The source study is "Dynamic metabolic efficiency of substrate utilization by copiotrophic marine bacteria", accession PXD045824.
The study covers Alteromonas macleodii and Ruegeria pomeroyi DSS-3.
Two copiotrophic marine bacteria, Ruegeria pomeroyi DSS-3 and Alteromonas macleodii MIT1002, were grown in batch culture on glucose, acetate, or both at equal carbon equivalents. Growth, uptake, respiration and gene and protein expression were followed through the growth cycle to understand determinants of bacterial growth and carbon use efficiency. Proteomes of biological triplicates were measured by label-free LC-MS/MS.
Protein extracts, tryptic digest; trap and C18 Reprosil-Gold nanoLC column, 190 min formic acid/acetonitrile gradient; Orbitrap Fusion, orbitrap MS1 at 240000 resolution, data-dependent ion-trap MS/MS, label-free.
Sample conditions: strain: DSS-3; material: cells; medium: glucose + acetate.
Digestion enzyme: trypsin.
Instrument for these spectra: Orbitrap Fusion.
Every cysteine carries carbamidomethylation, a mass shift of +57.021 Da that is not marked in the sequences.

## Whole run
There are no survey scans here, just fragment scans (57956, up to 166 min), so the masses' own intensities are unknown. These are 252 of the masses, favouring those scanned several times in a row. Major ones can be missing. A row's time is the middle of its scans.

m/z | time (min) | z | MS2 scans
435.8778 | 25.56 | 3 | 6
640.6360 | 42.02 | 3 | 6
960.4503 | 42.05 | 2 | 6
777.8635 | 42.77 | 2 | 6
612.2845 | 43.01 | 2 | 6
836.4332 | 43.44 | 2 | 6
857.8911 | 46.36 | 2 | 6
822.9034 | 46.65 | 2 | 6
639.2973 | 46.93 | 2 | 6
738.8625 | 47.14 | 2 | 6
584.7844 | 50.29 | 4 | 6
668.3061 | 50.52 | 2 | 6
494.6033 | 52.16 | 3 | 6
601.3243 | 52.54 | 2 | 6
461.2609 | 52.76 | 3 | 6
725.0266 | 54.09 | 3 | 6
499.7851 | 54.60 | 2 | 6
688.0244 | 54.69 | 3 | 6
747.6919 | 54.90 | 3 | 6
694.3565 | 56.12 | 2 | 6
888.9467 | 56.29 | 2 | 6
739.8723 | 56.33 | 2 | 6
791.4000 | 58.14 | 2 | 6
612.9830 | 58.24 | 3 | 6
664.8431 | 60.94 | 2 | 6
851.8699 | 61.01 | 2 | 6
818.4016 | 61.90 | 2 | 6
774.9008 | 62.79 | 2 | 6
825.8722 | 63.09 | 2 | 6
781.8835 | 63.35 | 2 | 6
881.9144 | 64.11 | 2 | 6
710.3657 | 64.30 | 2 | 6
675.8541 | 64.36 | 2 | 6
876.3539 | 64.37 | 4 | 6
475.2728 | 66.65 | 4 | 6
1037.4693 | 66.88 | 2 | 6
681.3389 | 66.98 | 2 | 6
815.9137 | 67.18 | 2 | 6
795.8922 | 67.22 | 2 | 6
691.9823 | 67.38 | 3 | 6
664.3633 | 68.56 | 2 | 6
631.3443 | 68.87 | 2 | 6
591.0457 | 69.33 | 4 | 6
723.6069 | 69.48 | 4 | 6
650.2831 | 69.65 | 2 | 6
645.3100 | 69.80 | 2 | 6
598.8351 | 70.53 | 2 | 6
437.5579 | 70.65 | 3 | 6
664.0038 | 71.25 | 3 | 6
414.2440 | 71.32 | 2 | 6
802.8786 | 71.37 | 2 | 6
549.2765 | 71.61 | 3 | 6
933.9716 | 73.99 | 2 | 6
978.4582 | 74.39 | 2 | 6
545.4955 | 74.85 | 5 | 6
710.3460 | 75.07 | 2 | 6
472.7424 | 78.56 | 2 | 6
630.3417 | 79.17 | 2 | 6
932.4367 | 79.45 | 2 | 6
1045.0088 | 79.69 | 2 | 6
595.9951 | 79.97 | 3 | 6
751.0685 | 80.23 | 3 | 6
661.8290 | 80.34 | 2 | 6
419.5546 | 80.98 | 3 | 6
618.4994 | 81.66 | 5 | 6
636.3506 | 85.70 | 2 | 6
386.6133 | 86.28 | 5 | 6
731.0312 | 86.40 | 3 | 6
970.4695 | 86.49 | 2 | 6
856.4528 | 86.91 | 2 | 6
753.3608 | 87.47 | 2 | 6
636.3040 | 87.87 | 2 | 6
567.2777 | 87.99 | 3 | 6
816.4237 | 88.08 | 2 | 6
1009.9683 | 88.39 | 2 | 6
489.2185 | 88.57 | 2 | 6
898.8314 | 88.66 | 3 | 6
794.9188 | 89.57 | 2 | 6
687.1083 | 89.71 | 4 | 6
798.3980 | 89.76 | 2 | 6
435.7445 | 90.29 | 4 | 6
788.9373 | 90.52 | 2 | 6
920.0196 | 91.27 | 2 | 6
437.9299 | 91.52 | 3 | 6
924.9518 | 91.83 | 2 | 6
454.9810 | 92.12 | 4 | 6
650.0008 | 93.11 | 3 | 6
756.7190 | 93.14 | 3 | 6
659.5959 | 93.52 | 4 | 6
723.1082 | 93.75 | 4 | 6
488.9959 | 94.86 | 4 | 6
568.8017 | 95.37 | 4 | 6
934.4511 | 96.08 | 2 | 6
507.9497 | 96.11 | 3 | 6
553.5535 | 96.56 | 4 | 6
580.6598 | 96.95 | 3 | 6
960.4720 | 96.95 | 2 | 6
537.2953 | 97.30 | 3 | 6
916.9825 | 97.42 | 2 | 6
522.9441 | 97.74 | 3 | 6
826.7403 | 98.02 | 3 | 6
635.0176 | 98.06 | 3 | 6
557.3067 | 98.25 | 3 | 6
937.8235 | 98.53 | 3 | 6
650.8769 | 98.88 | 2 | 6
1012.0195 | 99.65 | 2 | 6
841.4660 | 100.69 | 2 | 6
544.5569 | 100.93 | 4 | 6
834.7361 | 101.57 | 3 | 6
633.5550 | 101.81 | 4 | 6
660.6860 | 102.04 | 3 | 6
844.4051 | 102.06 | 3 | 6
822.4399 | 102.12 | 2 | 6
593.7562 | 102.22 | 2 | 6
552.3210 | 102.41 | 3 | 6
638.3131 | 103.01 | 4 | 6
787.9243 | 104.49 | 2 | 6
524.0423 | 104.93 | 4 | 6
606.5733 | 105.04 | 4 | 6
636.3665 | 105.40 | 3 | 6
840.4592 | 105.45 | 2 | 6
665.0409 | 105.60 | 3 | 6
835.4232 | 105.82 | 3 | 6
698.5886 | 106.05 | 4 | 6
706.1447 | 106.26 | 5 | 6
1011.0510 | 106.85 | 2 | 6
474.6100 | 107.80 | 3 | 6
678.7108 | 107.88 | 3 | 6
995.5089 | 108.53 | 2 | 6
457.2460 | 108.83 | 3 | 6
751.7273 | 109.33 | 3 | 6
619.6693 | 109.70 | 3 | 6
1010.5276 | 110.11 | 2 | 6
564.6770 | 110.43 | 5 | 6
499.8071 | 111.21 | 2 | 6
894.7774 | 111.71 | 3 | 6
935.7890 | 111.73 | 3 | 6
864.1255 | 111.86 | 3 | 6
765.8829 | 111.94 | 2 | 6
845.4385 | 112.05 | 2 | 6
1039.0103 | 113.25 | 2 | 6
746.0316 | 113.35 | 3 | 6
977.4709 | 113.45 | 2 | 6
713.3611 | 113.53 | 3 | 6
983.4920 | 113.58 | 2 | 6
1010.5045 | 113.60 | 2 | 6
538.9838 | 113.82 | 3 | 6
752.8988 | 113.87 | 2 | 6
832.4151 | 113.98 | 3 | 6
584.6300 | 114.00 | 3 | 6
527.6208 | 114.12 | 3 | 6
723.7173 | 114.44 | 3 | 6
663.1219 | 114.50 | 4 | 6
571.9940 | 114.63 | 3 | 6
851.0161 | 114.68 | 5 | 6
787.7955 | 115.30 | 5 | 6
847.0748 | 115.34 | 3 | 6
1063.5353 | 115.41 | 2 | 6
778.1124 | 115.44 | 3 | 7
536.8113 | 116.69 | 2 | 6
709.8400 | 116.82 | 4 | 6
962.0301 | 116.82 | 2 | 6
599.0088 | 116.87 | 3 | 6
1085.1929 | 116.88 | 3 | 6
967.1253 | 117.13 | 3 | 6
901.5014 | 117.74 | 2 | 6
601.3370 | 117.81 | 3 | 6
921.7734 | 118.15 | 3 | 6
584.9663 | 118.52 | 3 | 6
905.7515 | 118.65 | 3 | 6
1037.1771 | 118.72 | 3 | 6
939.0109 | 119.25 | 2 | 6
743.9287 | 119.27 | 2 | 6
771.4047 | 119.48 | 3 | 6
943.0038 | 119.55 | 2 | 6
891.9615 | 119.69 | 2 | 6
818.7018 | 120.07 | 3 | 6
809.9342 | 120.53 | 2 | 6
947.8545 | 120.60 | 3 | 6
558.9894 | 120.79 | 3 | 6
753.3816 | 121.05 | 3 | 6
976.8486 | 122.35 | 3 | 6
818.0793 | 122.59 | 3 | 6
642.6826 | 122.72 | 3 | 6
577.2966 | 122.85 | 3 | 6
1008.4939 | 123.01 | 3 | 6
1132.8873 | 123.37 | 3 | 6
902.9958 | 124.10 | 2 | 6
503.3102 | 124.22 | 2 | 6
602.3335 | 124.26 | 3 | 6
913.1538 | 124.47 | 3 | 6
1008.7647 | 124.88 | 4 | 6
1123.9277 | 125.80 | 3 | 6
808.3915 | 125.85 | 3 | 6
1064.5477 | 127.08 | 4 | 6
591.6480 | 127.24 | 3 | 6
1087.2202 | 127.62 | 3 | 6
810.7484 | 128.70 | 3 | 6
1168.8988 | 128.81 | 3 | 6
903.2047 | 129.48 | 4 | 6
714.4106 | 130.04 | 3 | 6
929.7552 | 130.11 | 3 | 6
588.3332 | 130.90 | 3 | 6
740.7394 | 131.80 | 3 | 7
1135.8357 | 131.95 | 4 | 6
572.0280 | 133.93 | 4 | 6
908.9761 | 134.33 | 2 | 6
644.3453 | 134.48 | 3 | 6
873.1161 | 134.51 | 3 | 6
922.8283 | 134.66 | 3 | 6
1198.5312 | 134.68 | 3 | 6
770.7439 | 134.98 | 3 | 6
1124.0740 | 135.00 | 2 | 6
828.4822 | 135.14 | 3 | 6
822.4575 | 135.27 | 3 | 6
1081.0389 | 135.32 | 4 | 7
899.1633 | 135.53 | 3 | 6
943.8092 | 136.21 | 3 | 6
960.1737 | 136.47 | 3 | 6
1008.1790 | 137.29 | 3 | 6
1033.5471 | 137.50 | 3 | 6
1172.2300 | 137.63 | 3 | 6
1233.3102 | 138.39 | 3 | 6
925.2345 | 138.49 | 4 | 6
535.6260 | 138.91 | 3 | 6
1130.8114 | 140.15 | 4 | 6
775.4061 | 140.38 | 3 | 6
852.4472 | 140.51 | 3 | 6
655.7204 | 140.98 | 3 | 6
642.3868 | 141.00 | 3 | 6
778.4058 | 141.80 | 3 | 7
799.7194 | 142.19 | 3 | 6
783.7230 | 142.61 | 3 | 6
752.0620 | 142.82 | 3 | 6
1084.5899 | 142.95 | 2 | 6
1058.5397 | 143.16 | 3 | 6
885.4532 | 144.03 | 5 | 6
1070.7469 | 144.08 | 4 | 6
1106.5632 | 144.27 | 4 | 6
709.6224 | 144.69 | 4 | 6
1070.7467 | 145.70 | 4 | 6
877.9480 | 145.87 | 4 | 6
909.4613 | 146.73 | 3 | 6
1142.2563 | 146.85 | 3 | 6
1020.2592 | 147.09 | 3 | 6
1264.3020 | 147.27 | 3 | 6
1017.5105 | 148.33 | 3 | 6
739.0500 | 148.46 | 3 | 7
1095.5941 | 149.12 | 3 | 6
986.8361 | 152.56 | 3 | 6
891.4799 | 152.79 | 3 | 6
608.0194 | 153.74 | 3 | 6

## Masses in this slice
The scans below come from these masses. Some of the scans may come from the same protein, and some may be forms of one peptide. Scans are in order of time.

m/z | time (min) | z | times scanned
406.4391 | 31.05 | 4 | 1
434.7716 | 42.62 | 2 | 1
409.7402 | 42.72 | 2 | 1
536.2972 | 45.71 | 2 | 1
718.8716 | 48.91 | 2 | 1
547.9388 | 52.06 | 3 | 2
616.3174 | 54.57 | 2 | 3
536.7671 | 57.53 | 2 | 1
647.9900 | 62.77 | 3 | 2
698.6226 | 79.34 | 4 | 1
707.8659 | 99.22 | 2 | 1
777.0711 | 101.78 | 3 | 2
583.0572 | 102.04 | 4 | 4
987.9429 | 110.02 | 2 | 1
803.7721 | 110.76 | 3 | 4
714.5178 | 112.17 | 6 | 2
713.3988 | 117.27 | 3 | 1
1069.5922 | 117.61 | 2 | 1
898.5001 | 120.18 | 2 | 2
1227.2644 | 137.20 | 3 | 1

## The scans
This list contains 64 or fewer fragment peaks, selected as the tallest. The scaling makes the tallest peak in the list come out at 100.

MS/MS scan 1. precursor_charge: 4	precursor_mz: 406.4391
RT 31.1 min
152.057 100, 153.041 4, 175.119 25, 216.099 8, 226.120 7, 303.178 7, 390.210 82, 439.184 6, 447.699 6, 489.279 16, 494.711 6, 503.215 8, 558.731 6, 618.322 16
Fragment assignments: 175.119: y(1) +R | 303.178: y(2) +Q | 390.210: y(3) +S | 489.279: y(4) +V | 618.322: y(5) +E | 439.184: b(8)^2 | 503.215: b(9)^2 +Q | 558.731: b(10)-H2O^2 | 216.099: internal-SQ | 226.120: internal-PQ
Matches: {"MTEHGHSPQEVSQR": "fairly confident, 90%"}

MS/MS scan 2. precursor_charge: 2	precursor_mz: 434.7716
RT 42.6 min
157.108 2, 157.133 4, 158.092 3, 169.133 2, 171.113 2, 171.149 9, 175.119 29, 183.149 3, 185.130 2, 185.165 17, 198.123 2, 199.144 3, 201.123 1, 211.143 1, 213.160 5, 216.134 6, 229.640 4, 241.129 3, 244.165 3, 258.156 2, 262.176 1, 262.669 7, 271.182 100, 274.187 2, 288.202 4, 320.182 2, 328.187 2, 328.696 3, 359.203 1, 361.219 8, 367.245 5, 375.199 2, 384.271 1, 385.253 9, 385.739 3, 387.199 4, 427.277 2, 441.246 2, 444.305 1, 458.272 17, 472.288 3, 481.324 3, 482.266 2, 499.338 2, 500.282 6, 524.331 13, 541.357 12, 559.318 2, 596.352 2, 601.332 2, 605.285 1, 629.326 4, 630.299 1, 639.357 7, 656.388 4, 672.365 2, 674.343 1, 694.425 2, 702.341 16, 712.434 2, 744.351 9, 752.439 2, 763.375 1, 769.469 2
Fragment assignments: 175.119: y(1) +R | 444.305: y(3) +IR | 541.357: y(4) +P | 271.182: y(4)^2 | 656.388: y(5) +D | 328.696: y(5)^2 | 769.469: y(6) +L | 213.160: b(2) +VL | 328.187: b(3) +D | 694.425: b(6) +PIR | 157.108: y(1)-H2O | 158.092: y(1)-NH3 | 427.277: y(3)-NH3 | 524.331: y(4)-NH3 | 262.669: y(4)-NH3^2 | 639.357: y(5)-NH3 | 320.182: y(5)-NH3^2 | 752.439: y(6)-NH3 | 185.165: a(2) | 183.149: internal-PI-CO | 211.143: internal-PI | 367.245: internal-PIR
Matches: {"VLDPIRR": "confident, 99%"}
Likely co-fragmented peptide: TRELEDTPSVR (3+, m/z 434.89): 258.156: b(2) | 274.187: y(2) | 361.219: y(3) | 387.199: b(3) | 458.272: y(4) | 500.282: b(4) | 559.318: y(5) | 629.326: b(5) | 674.343: y(6) | 744.351: b(6)

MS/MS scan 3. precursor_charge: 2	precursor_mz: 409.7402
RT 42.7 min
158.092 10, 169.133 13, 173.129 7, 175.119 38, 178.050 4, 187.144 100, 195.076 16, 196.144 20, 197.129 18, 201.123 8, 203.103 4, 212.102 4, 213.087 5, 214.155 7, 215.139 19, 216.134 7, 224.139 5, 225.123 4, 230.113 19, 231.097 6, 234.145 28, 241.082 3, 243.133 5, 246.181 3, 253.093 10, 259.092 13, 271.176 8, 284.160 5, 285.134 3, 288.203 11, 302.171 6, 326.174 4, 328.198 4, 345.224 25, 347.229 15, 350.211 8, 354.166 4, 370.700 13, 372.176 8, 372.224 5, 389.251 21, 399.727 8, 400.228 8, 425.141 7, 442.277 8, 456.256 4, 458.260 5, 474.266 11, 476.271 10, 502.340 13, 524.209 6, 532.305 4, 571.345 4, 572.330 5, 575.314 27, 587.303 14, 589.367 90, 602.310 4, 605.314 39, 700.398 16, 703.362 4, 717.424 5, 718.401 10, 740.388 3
Fragment assignments: 175.119: y(1) +R | 288.203: y(2) +I | 389.251: y(3) +T | 589.367: y(5) +SL | 717.424: y(6) +Q | 230.113: b(2) +TQ | 158.092: y(1)-NH3 | 271.176: y(2)-NH3 | 372.224: y(3)-NH3 | 700.398: y(6)-NH3 | 350.211: y(6)-H2O^2 | 212.102: b(2)-H2O | 213.087: b(2)-NH3 | 284.160: internal-SLT-H2O | 302.171: internal-SLT
Matches: {"TQSLTIR": "tentative, 50%", "TQSITIR": "tentative, 50%"}
Likely co-fragmented peptide: TLEELSK (2+, m/z 410.23): 215.139: b(2) | 234.145: y(2) | 347.229: y(3) | 476.271: y(4) | 605.314: y(5) | 718.401: y(6)

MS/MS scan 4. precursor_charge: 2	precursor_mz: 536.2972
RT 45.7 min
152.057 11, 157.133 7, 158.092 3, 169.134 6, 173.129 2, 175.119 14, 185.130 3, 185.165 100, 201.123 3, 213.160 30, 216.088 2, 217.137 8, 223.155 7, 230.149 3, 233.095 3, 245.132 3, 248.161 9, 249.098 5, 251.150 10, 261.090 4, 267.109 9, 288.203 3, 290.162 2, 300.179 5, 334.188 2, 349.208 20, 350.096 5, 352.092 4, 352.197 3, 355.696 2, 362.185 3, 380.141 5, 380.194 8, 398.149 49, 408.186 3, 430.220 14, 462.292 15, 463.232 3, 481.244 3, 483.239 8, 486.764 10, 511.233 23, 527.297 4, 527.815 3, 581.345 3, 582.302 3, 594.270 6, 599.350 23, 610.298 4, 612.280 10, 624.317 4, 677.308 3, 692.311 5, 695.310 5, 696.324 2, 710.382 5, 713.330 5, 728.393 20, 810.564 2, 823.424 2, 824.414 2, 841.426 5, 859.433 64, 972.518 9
Fragment assignments: 248.161: y(2) +TK | 349.208: y(3) +T | 462.292: y(4) +I | 599.350: y(5) +H | 300.179: y(5)^2 | 728.393: y(6) +E | 859.433: y(7) +M | 430.220: y(7)^2 | 972.518: y(8) +I | 486.764: y(8)^2 | 213.160: b(2) +VI | 610.298: b(5) +MEH | 230.149: y(2)-H2O | 581.345: y(5)-H2O | 710.382: y(6)-H2O | 355.696: y(6)-H2O^2 | 841.426: y(7)-H2O | 185.165: a(2) | 582.302: a(5) | 527.297: p-H2O^2 | 217.137: internal-IM-CO | 223.155: internal-HI-CO | 233.095: internal-ME-CO | 245.132: internal-IM | 249.098: internal-EH-H2O | 251.150: internal-HI | 261.090: internal-ME | 267.109: internal-EH | 334.188: internal-HIT-H2O | 352.197: internal-HIT | 362.185: internal-EHI-H2O | 380.141: internal-MEH-H2O | 380.194: internal-EHI | 398.149: internal-MEH | 481.244: internal-EHIT | 511.233: internal-IMEH
Matches: {"VIMEHITTK": "confident, 99%"}

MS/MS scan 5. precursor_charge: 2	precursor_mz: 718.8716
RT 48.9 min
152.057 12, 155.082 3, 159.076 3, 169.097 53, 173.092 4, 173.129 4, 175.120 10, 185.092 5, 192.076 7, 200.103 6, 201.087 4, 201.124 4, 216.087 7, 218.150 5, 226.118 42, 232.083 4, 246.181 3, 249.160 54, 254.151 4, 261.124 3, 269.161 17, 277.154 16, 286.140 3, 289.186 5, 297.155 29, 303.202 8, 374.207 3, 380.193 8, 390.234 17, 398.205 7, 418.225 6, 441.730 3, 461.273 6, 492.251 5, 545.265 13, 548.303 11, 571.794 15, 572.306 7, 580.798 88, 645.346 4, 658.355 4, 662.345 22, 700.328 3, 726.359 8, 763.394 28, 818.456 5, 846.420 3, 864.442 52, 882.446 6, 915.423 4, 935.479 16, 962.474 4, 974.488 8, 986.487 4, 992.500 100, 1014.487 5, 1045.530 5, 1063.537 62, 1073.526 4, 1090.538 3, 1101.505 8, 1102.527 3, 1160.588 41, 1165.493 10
Fragment assignments: 246.181: y(2) +VK | 303.202: y(3) +G | 390.234: y(4) +S | 461.273: y(5) +A | 548.303: y(6) +S | 662.345: y(7) +N | 763.394: y(8) +T | 864.442: y(9) +T | 935.479: y(10) +A | 992.500: y(11) +G | 1063.537: y(12) +A | 1160.588: y(13) +P | 580.798: y(13)^2 | 277.154: b(2) +LY | 374.207: b(3) +P | 974.488: y(11)-H2O | 1045.530: y(12)-H2O | 571.794: y(13)-H2O^2 | 249.160: a(2) | 155.082: internal-AT-H2O | 159.076: internal-SA | 169.097: internal-PA | 173.092: internal-AT | 200.103: internal-AGA | 226.118: internal-PAG | 261.124: internal-YP | 297.155: internal-PAGA | 398.205: internal-PAGAT
Matches: {"LYPAGATTNSASGVK": "confident, 99%"}

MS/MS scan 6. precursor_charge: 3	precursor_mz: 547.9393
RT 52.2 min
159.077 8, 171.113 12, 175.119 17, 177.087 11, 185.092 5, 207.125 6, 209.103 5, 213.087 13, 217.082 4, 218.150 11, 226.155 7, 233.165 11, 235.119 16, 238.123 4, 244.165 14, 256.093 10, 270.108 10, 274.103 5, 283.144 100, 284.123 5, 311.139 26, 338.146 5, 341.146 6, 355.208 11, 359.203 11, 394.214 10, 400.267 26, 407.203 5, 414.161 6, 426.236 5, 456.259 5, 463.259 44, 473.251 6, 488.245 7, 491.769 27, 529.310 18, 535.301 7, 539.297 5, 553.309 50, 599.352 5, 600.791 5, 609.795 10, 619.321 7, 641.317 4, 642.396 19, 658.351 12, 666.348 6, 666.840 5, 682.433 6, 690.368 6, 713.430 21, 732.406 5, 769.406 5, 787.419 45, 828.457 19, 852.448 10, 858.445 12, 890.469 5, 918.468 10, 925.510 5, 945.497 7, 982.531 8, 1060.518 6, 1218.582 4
Fragment assignments: 218.150: y(2) +AK | 355.208: y(3) +H | 456.259: y(4) +T | 553.309: y(5) +P | 690.368: y(6) +H | 787.419: y(7) +P | 394.214: y(7)^2 | 858.445: y(8) +A | 945.497: y(9) +S | 473.251: y(9)^2 | 1060.518: y(10) +D | 1218.582: y(12) +GT | 609.795: y(12)^2 | 666.348: y(13)^2 +L | 311.139: b(2) +YF | 535.301: y(5)-H2O | 769.406: y(7)-H2O | 600.791: y(12)-H2O^2 | 283.144: a(2) | 159.077: internal-GT | 171.113: internal-LG | 207.125: internal-PH-CO | 209.103: internal-HA | 217.082: internal-TD | 235.119: internal-PH | 256.093: internal-GTD-H2O | 274.103: internal-GTD | 407.203: internal-PTHA | 641.317: internal-PHPTHA
Matches: {"YFLGTDSAPHPTHAK": "confident, 99%"}
Likely co-fragmented peptide: KRQVVAVAEGIEPSR (3+, m/z 546.98): 175.119: y(1) | 359.203: y(3) | 488.245: y(4) | 658.351: y(6) | 682.433: b(6)

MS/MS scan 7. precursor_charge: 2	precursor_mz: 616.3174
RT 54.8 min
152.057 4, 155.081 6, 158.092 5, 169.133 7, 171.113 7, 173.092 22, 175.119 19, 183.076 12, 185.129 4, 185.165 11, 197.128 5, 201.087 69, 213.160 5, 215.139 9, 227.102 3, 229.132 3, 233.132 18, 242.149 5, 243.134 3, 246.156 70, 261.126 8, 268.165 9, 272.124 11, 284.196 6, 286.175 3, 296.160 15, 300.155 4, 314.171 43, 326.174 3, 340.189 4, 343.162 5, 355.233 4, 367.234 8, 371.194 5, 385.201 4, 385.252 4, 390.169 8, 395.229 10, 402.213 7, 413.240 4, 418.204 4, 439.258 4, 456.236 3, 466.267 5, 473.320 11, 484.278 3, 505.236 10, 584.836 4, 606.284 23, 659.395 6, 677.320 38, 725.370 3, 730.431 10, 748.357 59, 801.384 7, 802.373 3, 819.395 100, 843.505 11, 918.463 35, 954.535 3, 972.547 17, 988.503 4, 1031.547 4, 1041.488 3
Fragment assignments: 175.119: y(1) +R | 246.156: y(2) +A | 418.204: y(4) +GD | 505.236: y(5) +S | 606.284: y(6) +T | 677.320: y(7) +A | 748.357: y(8) +A | 819.395: y(9) +A | 918.463: y(10) +V | 1031.547: y(11) +L | 201.087: b(2) +EA | 314.171: b(3) +L | 413.240: b(4) +V | 484.278: b(5) +A | 158.092: y(1)-NH3 | 229.132: y(2)-NH3 | 801.384: y(9)-H2O | 802.373: y(9)-NH3 | 183.076: b(2)-H2O | 296.160: b(3)-H2O | 395.229: b(4)-H2O | 466.267: b(5)-H2O | 173.092: a(2) | 286.175: a(3) | 171.113: internal-VA | 185.129: internal-AL | 185.165: internal-LV-CO | 213.160: internal-LV | 242.149: internal-VAA | 284.196: internal-ALV | 355.233: internal-ALVA
Matches: {"EALVAAATSGDAR": "confident, 99%"}

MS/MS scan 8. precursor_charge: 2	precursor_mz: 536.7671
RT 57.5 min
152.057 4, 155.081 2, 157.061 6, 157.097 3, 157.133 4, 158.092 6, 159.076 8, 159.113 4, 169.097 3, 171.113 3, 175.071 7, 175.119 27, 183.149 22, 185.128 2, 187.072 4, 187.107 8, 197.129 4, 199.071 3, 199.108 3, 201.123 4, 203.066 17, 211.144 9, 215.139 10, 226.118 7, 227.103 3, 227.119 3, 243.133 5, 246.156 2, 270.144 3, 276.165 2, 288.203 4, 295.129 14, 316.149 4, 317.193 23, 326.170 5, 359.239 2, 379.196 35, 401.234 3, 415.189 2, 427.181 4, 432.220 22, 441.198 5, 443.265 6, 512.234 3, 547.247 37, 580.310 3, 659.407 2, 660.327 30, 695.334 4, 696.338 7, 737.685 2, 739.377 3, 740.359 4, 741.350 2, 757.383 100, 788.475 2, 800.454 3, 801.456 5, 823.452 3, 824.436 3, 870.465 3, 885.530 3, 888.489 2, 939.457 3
Fragment assignments: 175.119: y(1) +R | 246.156: y(2) +A | 317.193: y(3) +A | 432.220: y(4) +D | 547.247: y(5) +D | 660.327: y(6) +L | 757.383: y(7) +P | 379.196: y(7)^2 | 870.465: y(8) +I | 203.066: b(2) +SD | 316.149: b(3) +I | 158.092: y(1)-NH3 | 415.189: y(4)-NH3 | 739.377: y(7)-H2O | 740.359: y(7)-NH3 | 175.071: a(2) | 159.076: internal-DA-CO | 183.149: internal-IP-CO | 187.072: internal-DA | 211.144: internal-IP | 326.170: internal-DIP | 441.198: internal-PLDD | 512.234: internal-PLDDA
Matches: {"SDIPLDDAAR": "confident, 99%"}

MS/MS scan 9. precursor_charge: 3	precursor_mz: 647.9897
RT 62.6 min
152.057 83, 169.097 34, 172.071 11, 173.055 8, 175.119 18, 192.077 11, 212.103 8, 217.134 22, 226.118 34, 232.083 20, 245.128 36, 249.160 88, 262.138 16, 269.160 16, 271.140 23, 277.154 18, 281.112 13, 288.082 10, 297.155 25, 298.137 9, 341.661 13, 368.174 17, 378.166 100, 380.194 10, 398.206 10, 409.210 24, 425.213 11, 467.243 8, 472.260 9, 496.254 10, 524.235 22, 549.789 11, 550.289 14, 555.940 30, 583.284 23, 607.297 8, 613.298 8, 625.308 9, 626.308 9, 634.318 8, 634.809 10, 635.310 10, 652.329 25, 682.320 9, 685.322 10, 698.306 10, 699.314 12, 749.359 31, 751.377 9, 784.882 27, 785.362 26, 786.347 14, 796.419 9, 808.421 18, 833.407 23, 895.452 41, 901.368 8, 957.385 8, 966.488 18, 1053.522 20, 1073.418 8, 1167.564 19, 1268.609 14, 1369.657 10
Compared with scan 5, this peptide measures about 505.22 Da heavier. Recurring here: scan 5's b(2). Shifted by that mass: scan 5's y(3) to 808.421 (y(7) here), y(4) to 895.452 (y(8) here), y(5) to 966.488 (y(9) here), y(6) to 1053.522 (y(10) here), y(7) to 1167.564 (y(11) here).
Fragment assignments: 262.138: y(2) +DK | 409.210: y(3) +F | 524.235: y(4) +D | 652.329: y(5) +K | 808.421: y(7) +GV | 895.452: y(8) +S | 966.488: y(9) +A | 1053.522: y(10) +S | 1167.564: y(11) +N | 1268.609: y(12) +T | 634.809: y(12)^2 | 1369.657: y(13) +T | 749.359: y(15)^2 +GA | 784.882: y(16)^2 +A | 833.407: y(17)^2 +P | 555.940: y(17)^3 | 277.154: b(2) +LY | 634.318: y(5)-H2O | 249.160: a(2) | 226.118: internal-PAG | 297.155: internal-PAGA | 398.206: internal-PAGAT | 635.310: y(12)^2+i
Matches: {"LYPAGATTNSASGVKDFDK": "confident, 99%"}
Likely co-fragmented peptide: MVHVSAIGADGDSDSAYSR (3+, m/z 646.63): 175.119: y(1) | 368.174: b(3) | 425.213: y(3) | 467.243: b(4) | 496.254: y(4) | 583.284: y(5) | 625.308: b(6) | 698.306: y(6) | 957.385: y(9)

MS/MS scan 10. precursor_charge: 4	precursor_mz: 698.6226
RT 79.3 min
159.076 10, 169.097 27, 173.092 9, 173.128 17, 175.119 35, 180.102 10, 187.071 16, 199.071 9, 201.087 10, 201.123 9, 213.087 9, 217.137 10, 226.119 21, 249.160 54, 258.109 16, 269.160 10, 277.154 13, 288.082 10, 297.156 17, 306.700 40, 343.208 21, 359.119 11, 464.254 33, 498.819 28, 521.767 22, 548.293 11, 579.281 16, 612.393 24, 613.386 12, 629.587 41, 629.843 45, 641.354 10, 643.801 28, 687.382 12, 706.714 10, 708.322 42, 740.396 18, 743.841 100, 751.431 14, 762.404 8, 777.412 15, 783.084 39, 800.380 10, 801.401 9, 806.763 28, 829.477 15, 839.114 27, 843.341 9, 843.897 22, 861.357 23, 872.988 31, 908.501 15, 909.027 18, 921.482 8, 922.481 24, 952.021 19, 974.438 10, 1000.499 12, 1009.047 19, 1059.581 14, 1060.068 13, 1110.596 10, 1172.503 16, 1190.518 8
Against scan 9, this peptide measures about 849.51 Da heavier. The peaks in common include that scan's b(2). Shifted by that mass, divided by the ion's charge: that scan's y(12)^2 to 1059.581 (y(19)^2 here), y(17)^3 to 839.114 (y(24)^3 here).
Fragment assignments: 175.119: y(1) +R | 498.819: y(8)^2 | 687.382: y(11)^2 +DFD | 751.431: y(12)^2 +K | 829.477: y(14)^2 +GV | 872.988: y(15)^2 +S | 908.501: y(16)^2 +A | 952.021: y(17)^2 +S | 1009.047: y(18)^2 +N | 1059.581: y(19)^2 +T | 706.714: y(19)^3 | 740.396: y(20)^3 +T | 783.084: y(22)^3 +GA | 806.763: y(23)^3 +A | 839.114: y(24)^3 +P | 629.587: y(24)^4 | 277.154: b(2) +LY | 249.160: a(2) | 226.119: internal-PAG | 297.156: internal-PAGA | 629.843: y(24)^4+i
Matches: {"LYPAGATTNSASGVKDFDKVRPVLER": "confident, 99%"}
Likely co-fragmented peptide: ADAASKDDSIESIAEEDDAEDLRPAR (4+, m/z 698.07): 187.071: b(2) | 258.109: b(3) | 343.208: y(3) | 612.393: y(5) | 861.357: b(9) | 974.438: b(10) | 1190.518: b(12)

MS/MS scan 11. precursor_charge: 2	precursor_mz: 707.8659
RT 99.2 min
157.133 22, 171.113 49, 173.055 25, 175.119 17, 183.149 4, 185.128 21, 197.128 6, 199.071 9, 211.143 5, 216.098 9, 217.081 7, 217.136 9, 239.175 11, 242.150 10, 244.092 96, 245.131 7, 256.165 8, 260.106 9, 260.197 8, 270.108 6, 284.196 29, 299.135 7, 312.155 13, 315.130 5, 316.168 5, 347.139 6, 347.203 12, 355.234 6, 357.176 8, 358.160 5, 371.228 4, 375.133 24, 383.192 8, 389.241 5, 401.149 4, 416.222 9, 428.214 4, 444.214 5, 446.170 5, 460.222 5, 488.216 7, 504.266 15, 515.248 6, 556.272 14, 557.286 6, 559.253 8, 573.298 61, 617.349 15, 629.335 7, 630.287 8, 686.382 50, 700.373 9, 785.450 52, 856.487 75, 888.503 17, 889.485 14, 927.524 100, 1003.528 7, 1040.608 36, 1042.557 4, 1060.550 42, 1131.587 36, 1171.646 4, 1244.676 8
Fragment assignments: 175.119: y(1) +R | 347.203: y(3) +TA | 573.298: y(5) +PE | 686.382: y(6) +L | 785.450: y(7) +V | 856.487: y(8) +A | 927.524: y(9) +A | 1040.608: y(10) +L | 1171.646: y(11) +M | 173.055: b(2) +DG | 244.092: b(3) +A | 375.133: b(4) +M | 488.216: b(5) +L | 559.253: b(6) +A | 630.287: b(7) +A | 556.272: y(5)-NH3 | 216.098: a(3) | 347.139: a(4) | 460.222: a(5) | 157.133: internal-LA-CO | 183.149: internal-LP-CO | 185.128: internal-LA | 211.143: internal-LP | 217.136: internal-ML-CO | 242.150: internal-AAV | 245.131: internal-ML | 256.165: internal-LAA | 260.106: internal-GAM | 316.168: internal-AML
Matches: {"DGAMLAAVLPETAR": "fairly confident, 90%"}
Likely co-fragmented peptide: VALAGDTGIIDELK (2+, m/z 707.89): 171.113: b(2) | 260.197: y(2) | 284.196: b(3) | 355.234: b(4) | 389.241: y(3) | 504.266: y(4) | 617.349: y(5) | 888.503: y(8) | 1003.528: y(9) | 1060.550: y(10) | 1131.587: y(11) | 1244.676: y(12)

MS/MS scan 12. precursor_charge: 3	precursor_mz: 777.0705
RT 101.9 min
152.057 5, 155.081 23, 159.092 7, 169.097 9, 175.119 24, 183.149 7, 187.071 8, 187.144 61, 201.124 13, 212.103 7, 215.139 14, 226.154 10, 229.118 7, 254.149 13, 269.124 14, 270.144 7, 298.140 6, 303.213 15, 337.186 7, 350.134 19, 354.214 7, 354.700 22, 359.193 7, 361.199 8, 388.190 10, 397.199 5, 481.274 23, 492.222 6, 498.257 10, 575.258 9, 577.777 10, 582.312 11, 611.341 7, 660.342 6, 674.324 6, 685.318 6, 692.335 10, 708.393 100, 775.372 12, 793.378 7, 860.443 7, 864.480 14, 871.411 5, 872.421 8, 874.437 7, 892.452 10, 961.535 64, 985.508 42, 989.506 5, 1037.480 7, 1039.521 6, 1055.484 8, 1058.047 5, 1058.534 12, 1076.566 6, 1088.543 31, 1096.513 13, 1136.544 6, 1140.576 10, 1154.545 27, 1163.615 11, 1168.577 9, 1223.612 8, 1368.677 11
Fragment assignments: 175.119: y(1) +R | 361.199: y(2) +W | 498.257: y(3) +H | 611.341: y(4) +L | 708.393: y(5) +P | 354.700: y(5)^2 | 864.480: y(7) +GV | 961.535: y(8) +P | 481.274: y(8)^2 | 1076.566: y(9) +D | 1058.047: y(19)^2 | 215.139: b(2) +TL | 1368.677: b(13) | 989.506: b(10)-H2O | 187.144: a(2) | 155.081: internal-PG | 169.097: internal-PA | 187.071: internal-GE | 201.124: internal-TV | 254.149: internal-PGV | 492.222: internal-PAGEH | 159.092: Imm-W
Matches: {"TLPAGEHTVTVFDPGVPLHWR": "confident, 99%"}

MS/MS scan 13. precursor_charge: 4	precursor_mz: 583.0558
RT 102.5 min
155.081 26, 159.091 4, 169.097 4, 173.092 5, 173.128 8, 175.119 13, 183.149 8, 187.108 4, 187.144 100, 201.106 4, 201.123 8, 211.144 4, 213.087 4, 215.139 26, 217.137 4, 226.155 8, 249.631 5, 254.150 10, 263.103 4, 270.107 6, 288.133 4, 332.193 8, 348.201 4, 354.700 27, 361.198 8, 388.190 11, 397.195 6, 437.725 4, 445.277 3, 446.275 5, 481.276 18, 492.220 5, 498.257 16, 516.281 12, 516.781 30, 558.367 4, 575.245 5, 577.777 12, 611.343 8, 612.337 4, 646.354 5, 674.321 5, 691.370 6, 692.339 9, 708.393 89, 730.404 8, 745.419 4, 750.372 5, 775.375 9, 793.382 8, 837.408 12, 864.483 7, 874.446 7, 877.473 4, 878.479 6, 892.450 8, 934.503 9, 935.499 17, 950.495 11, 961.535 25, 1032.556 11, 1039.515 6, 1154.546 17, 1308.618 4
The same neutral mass as scan 12, at another charge. Recurring here: that scan's y(2), y(3), y(4), y(5), y(5)^2, y(7), y(8) and y(8)^2.
Fragment assignments: 175.119: y(1) +R | 361.198: y(2) +W | 498.257: y(3) +H | 249.631: y(3)^2 | 611.343: y(4) +L | 708.393: y(5) +P | 354.700: y(5)^2 | 864.483: y(7) +GV | 961.535: y(8) +P | 481.276: y(8)^2 | 215.139: b(2) +TL | 691.370: y(5)-NH3 | 187.144: a(2) | 155.081: internal-PG | 169.097: internal-PA | 173.128: internal-TV-CO | 183.149: internal-LP-CO | 201.123: internal-TV | 211.144: internal-LP | 213.087: internal-DP | 254.150: internal-PGV | 263.103: internal-FD | 270.107: internal-DPG | 348.201: internal-PLH | 492.220: internal-PAGEH | 159.091: Imm-W
Matches: {"TLPAGEHTVTVFDPGVPLHWR": "fairly confident, 90%"}

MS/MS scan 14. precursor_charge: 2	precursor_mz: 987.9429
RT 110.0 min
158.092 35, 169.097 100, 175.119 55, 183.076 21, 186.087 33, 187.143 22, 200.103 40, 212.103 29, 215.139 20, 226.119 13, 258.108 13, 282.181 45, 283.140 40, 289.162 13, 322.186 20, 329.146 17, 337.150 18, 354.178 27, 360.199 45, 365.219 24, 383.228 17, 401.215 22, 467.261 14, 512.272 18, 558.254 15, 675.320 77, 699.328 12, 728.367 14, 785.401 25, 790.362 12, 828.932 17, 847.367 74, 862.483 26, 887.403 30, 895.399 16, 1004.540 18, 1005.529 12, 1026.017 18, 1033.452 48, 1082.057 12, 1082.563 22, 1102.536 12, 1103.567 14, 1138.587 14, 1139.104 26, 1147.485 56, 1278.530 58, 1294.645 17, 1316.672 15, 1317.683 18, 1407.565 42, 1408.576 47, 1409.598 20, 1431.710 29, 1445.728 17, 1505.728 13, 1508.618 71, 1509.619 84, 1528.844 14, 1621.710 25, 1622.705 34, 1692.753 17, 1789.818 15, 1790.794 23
Fragment assignments: 175.119: y(1) +R | 360.199: y(3) +GQ | 675.320: y(5) +WE | 847.367: y(7) +GD | 1033.452: y(8) +W | 1147.485: y(9) +N | 1278.530: y(10) +M | 1407.565: y(11) +E | 1508.618: y(12) +T | 1621.710: y(13) +L | 1692.753: y(14) +A | 1789.818: y(15) +P | 895.399: y(15)^2 | 186.087: b(2) +NA | 283.140: b(3) +P | 354.178: b(4) +A | 467.261: b(5) +L | 337.150: b(4)-NH3 | 158.092: a(2) | 169.097: internal-AP | 187.143: internal-LT-CO | 215.139: internal-LT | 282.181: internal-PAL | 383.228: internal-PALT | 512.272: internal-PALTE | 1408.576: y(11)+i | 1509.619: y(12)+i | 1622.705: y(13)+i
Matches: {"NAPALTEMNWGDWEGQR": "confident, 99%"}

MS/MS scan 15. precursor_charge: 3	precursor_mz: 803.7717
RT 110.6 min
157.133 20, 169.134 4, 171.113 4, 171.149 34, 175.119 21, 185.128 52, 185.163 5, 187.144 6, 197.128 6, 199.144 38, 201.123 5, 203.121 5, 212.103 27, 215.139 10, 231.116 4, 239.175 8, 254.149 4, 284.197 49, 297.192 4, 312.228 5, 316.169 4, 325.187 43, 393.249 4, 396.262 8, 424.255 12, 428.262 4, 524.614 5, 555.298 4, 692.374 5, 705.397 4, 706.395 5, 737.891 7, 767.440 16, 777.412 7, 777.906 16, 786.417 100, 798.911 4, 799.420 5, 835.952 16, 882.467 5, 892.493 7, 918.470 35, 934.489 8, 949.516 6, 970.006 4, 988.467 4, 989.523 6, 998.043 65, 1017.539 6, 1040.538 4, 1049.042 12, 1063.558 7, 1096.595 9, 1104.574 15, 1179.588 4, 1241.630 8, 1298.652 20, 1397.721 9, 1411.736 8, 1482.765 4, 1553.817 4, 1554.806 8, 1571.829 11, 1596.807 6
Fragment assignments: 175.119: y(1) +R | 1179.588: y(11) | 737.891: y(14)^2 +PVV | 1571.829: y(15) +P | 786.417: y(15)^2 | 835.952: y(16)^2 +V | 892.493: y(17)^2 +L | 949.516: y(18)^2 +N | 998.043: y(19)^2 +P | 1063.558: y(20)^2 +M | 185.128: b(2) +AI | 284.197: b(3) +V | 1553.817: y(15)-H2O | 1554.806: y(15)-NH3 | 777.412: y(15)-H2O^2 | 777.906: y(15)-NH3^2 | 989.523: y(19)-NH3^2 | 1104.574: y(21)-NH3^2 | 157.133: a(2) | 169.134: internal-VP-CO | 171.149: internal-VV-CO | 197.128: internal-VP | 199.144: internal-VV | 201.123: internal-VT | 203.121: internal-VM-CO | 212.103: internal-PN | 231.116: internal-VM | 325.187: internal-PNL | 393.249: internal-VPPV | 424.255: internal-PNLV
Matches: {"AIVMPNLVPPVVTGAQAAAYRDR": "fairly confident, 90%"}

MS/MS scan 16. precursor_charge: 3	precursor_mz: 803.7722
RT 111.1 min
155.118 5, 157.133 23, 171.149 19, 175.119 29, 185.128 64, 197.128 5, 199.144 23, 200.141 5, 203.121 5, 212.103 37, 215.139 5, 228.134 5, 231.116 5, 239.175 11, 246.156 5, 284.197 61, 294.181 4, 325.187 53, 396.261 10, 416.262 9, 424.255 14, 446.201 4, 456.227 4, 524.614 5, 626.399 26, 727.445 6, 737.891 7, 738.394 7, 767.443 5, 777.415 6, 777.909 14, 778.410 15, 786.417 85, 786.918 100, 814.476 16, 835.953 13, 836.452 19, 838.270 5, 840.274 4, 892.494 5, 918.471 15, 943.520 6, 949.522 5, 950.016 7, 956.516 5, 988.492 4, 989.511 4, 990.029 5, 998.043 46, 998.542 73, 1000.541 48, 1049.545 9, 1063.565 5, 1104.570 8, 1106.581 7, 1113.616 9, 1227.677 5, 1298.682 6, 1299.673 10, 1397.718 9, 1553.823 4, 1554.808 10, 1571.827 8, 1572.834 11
The same precursor as scan 15. The peaks in common include scan 15's y(14)^2, y(15), y(15)^2, y(16)^2, y(17)^2, y(18)^2, y(19)^2 and y(20)^2.
Fragment assignments: 175.119: y(1) +R | 737.891: y(14)^2 | 1571.827: y(15) +P | 786.417: y(15)^2 | 835.953: y(16)^2 +V | 892.494: y(17)^2 +L | 949.522: y(18)^2 +N | 998.043: y(19)^2 +P | 1063.565: y(20)^2 +M | 185.128: b(2) +AI | 284.197: b(3) +V | 1553.823: y(15)-H2O | 1554.808: y(15)-NH3 | 777.415: y(15)-H2O^2 | 777.909: y(15)-NH3^2 | 157.133: a(2) | 294.181: internal-VPP | 325.187: internal-PNL | 424.255: internal-PNLV | 456.227: internal-MPNL | 738.394: y(14)^2+i | 778.410: y(15)-NH3^2+i | 786.918: y(15)^2+i | 836.452: y(16)^2+i | 950.016: y(18)^2+i | 998.542: y(19)^2+i | 1572.834: y(15)+i
Matches: {"AIVMPNLVPPVVTGAQAAAYRDR": "fairly confident, 90%"}

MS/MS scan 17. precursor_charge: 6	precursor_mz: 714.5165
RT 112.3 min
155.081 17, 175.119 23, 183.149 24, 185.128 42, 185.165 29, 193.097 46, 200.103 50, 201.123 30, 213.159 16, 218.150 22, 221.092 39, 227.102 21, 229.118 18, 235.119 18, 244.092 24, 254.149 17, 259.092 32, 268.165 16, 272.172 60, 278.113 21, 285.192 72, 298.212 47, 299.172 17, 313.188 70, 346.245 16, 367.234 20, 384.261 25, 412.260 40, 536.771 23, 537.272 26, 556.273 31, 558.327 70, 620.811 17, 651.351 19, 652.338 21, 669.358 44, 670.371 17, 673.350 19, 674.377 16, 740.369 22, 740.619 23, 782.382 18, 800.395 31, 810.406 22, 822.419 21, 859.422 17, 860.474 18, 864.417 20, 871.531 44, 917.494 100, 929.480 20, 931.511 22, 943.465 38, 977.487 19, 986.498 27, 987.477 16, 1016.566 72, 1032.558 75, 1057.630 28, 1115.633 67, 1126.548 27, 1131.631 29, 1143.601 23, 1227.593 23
Fragment assignments: no ion series assigned
Matches: unknown

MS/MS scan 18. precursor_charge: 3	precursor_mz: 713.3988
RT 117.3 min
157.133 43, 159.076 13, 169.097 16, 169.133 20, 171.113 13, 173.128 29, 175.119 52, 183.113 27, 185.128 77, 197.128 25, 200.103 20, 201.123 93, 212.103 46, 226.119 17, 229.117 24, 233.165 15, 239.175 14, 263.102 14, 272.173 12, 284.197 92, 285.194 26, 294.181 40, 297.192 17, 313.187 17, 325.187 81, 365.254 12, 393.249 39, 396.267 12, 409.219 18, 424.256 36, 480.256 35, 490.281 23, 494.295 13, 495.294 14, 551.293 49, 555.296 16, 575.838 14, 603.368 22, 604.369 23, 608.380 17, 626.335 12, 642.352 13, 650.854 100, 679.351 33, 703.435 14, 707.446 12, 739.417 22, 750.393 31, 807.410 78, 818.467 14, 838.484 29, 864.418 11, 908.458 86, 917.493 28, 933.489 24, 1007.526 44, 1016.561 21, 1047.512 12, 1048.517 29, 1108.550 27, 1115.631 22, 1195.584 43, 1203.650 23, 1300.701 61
Against scan 15, this peptide measures about 271.12 Da lighter. Shared peaks include scan 15's b(2), b(3) and y(1). Shifted by that mass, divided by the ion's charge: that scan's y(11) to 908.458 (y(9) here), y(15) to 1300.701 (y(13) here), y(15)^2 to 650.854 (y(13)^2 here).
Fragment assignments: 175.119: y(1) +R | 409.219: y(3) +AY | 480.256: y(4) +A | 551.293: y(5) +A | 679.351: y(6) +Q | 750.393: y(7) +A | 807.410: y(8) +G | 908.458: y(9) +T | 1007.526: y(10) +V | 1203.650: y(12) +PV | 1300.701: y(13) +P | 650.854: y(13)^2 | 185.128: b(2) +AI | 284.197: b(3) +V | 626.335: b(6) +MPN | 739.417: b(7) +L | 838.484: b(8) +V | 157.133: a(2) | 159.076: internal-TG | 169.133: internal-VP-CO | 173.128: internal-VT-CO | 183.113: internal-VT-H2O | 197.128: internal-VP | 200.103: internal-AQ | 201.123: internal-VT | 212.103: internal-PN | 294.181: internal-VPP | 325.187: internal-PNL | 393.249: internal-VPPV | 424.256: internal-PNLV | 494.295: internal-PPVVT
Matches: {"AIVMPNLVPPVVTGAQAAAYR": "confident, 99%"}

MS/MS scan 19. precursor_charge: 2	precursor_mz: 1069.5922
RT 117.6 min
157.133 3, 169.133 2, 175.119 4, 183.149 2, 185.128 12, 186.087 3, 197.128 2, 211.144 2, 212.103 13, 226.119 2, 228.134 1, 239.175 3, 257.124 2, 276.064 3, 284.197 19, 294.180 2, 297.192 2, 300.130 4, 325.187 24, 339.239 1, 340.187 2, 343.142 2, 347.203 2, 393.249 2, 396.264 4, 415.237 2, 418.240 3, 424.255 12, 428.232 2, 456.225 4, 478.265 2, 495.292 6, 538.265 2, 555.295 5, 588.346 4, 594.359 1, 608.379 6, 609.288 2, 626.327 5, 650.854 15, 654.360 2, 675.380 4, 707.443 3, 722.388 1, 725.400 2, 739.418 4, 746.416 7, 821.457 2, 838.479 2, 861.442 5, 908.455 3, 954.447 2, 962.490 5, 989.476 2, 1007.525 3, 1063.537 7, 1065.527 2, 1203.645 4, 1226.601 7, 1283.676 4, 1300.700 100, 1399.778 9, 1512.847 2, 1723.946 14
Same neutral mass as scan 18, in a different charge state and at about the same time. Shared peaks include scan 18's b(7), b(8), y(1), y(9), y(10), y(12), y(13) and y(13)^2.
Fragment assignments: 175.119: y(1) +R | 908.455: y(9) | 1007.525: y(10) +V | 1203.645: y(12) +PV | 1300.700: y(13) +P | 650.854: y(13)^2 | 1399.778: y(14) +V | 1512.847: y(15) +L | 1723.946: y(17) +PN | 185.128: b(2) +AI | 284.197: b(3) +V | 415.237: b(4) +M | 626.327: b(6) +PN | 739.418: b(7) +L | 838.479: b(8) +V | 1283.676: y(13)-NH3 | 722.388: b(7)-NH3 | 821.457: b(8)-NH3 | 157.133: a(2) | 169.133: internal-VP-CO | 197.128: internal-VP | 212.103: internal-PN | 228.134: internal-NL | 257.124: internal-GAQ | 294.180: internal-VPP | 325.187: internal-PNL | 343.142: internal-MPN | 393.249: internal-VPPV | 424.255: internal-PNLV | 456.225: internal-MPNL
Matches: {"AIVMPNLVPPVVTGAQAAAYR": "confident, 99%"}

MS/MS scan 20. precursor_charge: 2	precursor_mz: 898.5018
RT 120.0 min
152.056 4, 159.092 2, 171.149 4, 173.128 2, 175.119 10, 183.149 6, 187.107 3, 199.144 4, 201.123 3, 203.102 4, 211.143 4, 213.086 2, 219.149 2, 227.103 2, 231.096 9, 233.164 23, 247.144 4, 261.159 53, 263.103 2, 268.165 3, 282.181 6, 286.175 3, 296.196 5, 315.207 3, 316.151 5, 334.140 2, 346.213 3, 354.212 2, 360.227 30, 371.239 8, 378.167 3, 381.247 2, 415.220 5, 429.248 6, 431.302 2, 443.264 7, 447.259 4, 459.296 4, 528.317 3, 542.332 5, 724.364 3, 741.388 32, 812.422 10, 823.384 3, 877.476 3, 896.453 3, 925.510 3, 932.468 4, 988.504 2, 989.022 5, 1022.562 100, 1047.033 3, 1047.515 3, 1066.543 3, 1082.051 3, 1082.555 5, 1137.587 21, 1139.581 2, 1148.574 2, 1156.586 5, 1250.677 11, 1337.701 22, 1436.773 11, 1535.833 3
Fragment assignments: 175.119: y(1) +R | 371.239: y(3) +PV | 741.388: y(7) | 812.422: y(8) +A | 925.510: y(9) +L | 1022.562: y(10) +P | 1137.587: y(11) +D | 1250.677: y(12) +L | 1337.701: y(13) +S | 1436.773: y(14) +V | 1535.833: y(15) +V | 261.159: b(2) +LF | 360.227: b(3) +V | 459.296: b(4) +V | 354.212: y(3)-NH3 | 724.364: y(7)-NH3 | 528.317: b(5)-H2O | 233.164: a(2) | 431.302: a(4) | 171.149: internal-VV-CO | 173.128: internal-SL-CO | 183.149: internal-PL-CO | 187.107: internal-VS | 199.144: internal-VV | 201.123: internal-SL | 211.143: internal-PL | 213.086: internal-DP | 219.149: internal-FV-CO | 227.103: internal-EP | 247.144: internal-FV | 268.165: internal-VVS-H2O | 282.181: internal-PLA | 286.175: internal-VVS | 316.151: internal-SLD | 346.213: internal-FVV | 415.220: internal-VSLD
Matches: {"LFVVSLDPLAPSGEPVR": "confident, 99%"}

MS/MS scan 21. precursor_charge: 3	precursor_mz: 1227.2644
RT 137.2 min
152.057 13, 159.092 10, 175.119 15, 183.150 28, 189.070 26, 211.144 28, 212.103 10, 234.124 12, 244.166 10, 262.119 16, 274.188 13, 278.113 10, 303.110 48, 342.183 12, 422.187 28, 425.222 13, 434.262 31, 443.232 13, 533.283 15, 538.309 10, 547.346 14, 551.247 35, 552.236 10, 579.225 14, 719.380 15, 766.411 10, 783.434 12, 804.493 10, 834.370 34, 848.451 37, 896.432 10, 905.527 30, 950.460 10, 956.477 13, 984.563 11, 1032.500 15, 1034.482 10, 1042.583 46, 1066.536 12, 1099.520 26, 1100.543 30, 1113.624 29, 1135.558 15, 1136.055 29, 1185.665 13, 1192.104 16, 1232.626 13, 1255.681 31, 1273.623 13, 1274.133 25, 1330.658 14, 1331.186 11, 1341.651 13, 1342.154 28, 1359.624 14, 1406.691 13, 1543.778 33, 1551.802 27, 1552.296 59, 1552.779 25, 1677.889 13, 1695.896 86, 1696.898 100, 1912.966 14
Fragment assignments: 434.262: y(4) | 547.346: y(5) +I | 804.493: y(8) +SGL | 905.527: y(9) +T | 1042.583: y(10) +H | 1113.624: y(11) +A | 1255.681: y(13) +AA | 1695.896: y(17) | 848.451: y(17)^2 | 956.477: y(19)^2 +TD | 1135.558: y(22)^2 +TEQ | 1192.104: y(23)^2 +L | 1273.623: y(24)^2 +Y | 189.070: b(2) +GM | 303.110: b(3) +N | 579.225: b(5) +FE | 1677.889: y(17)-H2O | 342.183: internal-PLM | 443.232: internal-PLMT | 719.380: internal-PLMTLY | 1136.055: y(22)^2+i | 1274.133: y(24)^2+i | 1696.898: y(17)+i
Matches: {"GMNFEPLMTLYLTEQTDPDDLAAAHTSGLITSVK": "fairly confident, 90%"}

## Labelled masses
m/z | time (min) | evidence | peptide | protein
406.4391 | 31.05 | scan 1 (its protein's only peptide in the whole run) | MTEHGHSPQEVSQR | Integral membrane protein (Q5LNR5) (rests on one peptide)
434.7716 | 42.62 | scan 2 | VLDPIRR | pyrC
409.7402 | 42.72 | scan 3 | TQSLTIR (I or L uncertain) | pyrC
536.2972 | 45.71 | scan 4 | VIMEHITTK | pyrC
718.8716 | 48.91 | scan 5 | LYPAGATTNSASGVK | pyrC
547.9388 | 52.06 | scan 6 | YFLGTDSAPHPTHAK | pyrC
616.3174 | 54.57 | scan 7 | EALVAAATSGDAR | pyrC
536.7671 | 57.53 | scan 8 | SDIPLDDAAR | Phosphoglycerate mutase family protein (Q5LVZ2)
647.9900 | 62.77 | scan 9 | LYPAGATTNSASGVKDFDK | pyrC
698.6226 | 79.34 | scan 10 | LYPAGATTNSASGVKDFDKVRPVLER | pyrC
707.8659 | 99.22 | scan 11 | DGAMLAAVLPETAR | pyrC
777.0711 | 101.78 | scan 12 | TLPAGEHTVTVFDPGVPLHWR | pyrC
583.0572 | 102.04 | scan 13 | TLPAGEHTVTVFDPGVPLHWR | pyrC
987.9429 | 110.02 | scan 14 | NAPALTEMNWGDWEGQR | Phosphoglycerate mutase family protein (Q5LVZ2)
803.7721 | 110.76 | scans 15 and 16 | AIVMPNLVPPVVTGAQAAAYRDR | pyrC
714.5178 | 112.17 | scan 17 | no label | -
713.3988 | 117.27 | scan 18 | AIVMPNLVPPVVTGAQAAAYR | pyrC
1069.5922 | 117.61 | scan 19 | AIVMPNLVPPVVTGAQAAAYR | pyrC
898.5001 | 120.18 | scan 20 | LFVVSLDPLAPSGEPVR | Phosphoglycerate mutase family protein (Q5LVZ2)
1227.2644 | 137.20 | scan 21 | GMNFEPLMTLYLTEQTDPDDLAAAHTSGLITSVK | pyrC

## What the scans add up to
- Scans 2, 3, 4, 5, 6, 7, 9, 10, 11, 12, 13, 15, 16, 18, 19 and 21: 13 peptides of Dihydroorotase (pyrC, Q5LQ43). These scans cover residues 2-8, 19-32, 37-59, 67-126, 158-164, 171-179, 230-257 and 323-343 of its 346 residues.
- Scans 8, 14 and 20: 3 peptides of Phosphoglycerate mutase family protein (SPO0552, Q5LVZ2). These scans cover residues 24-33, 72-88 and 170-186 of its 194 residues.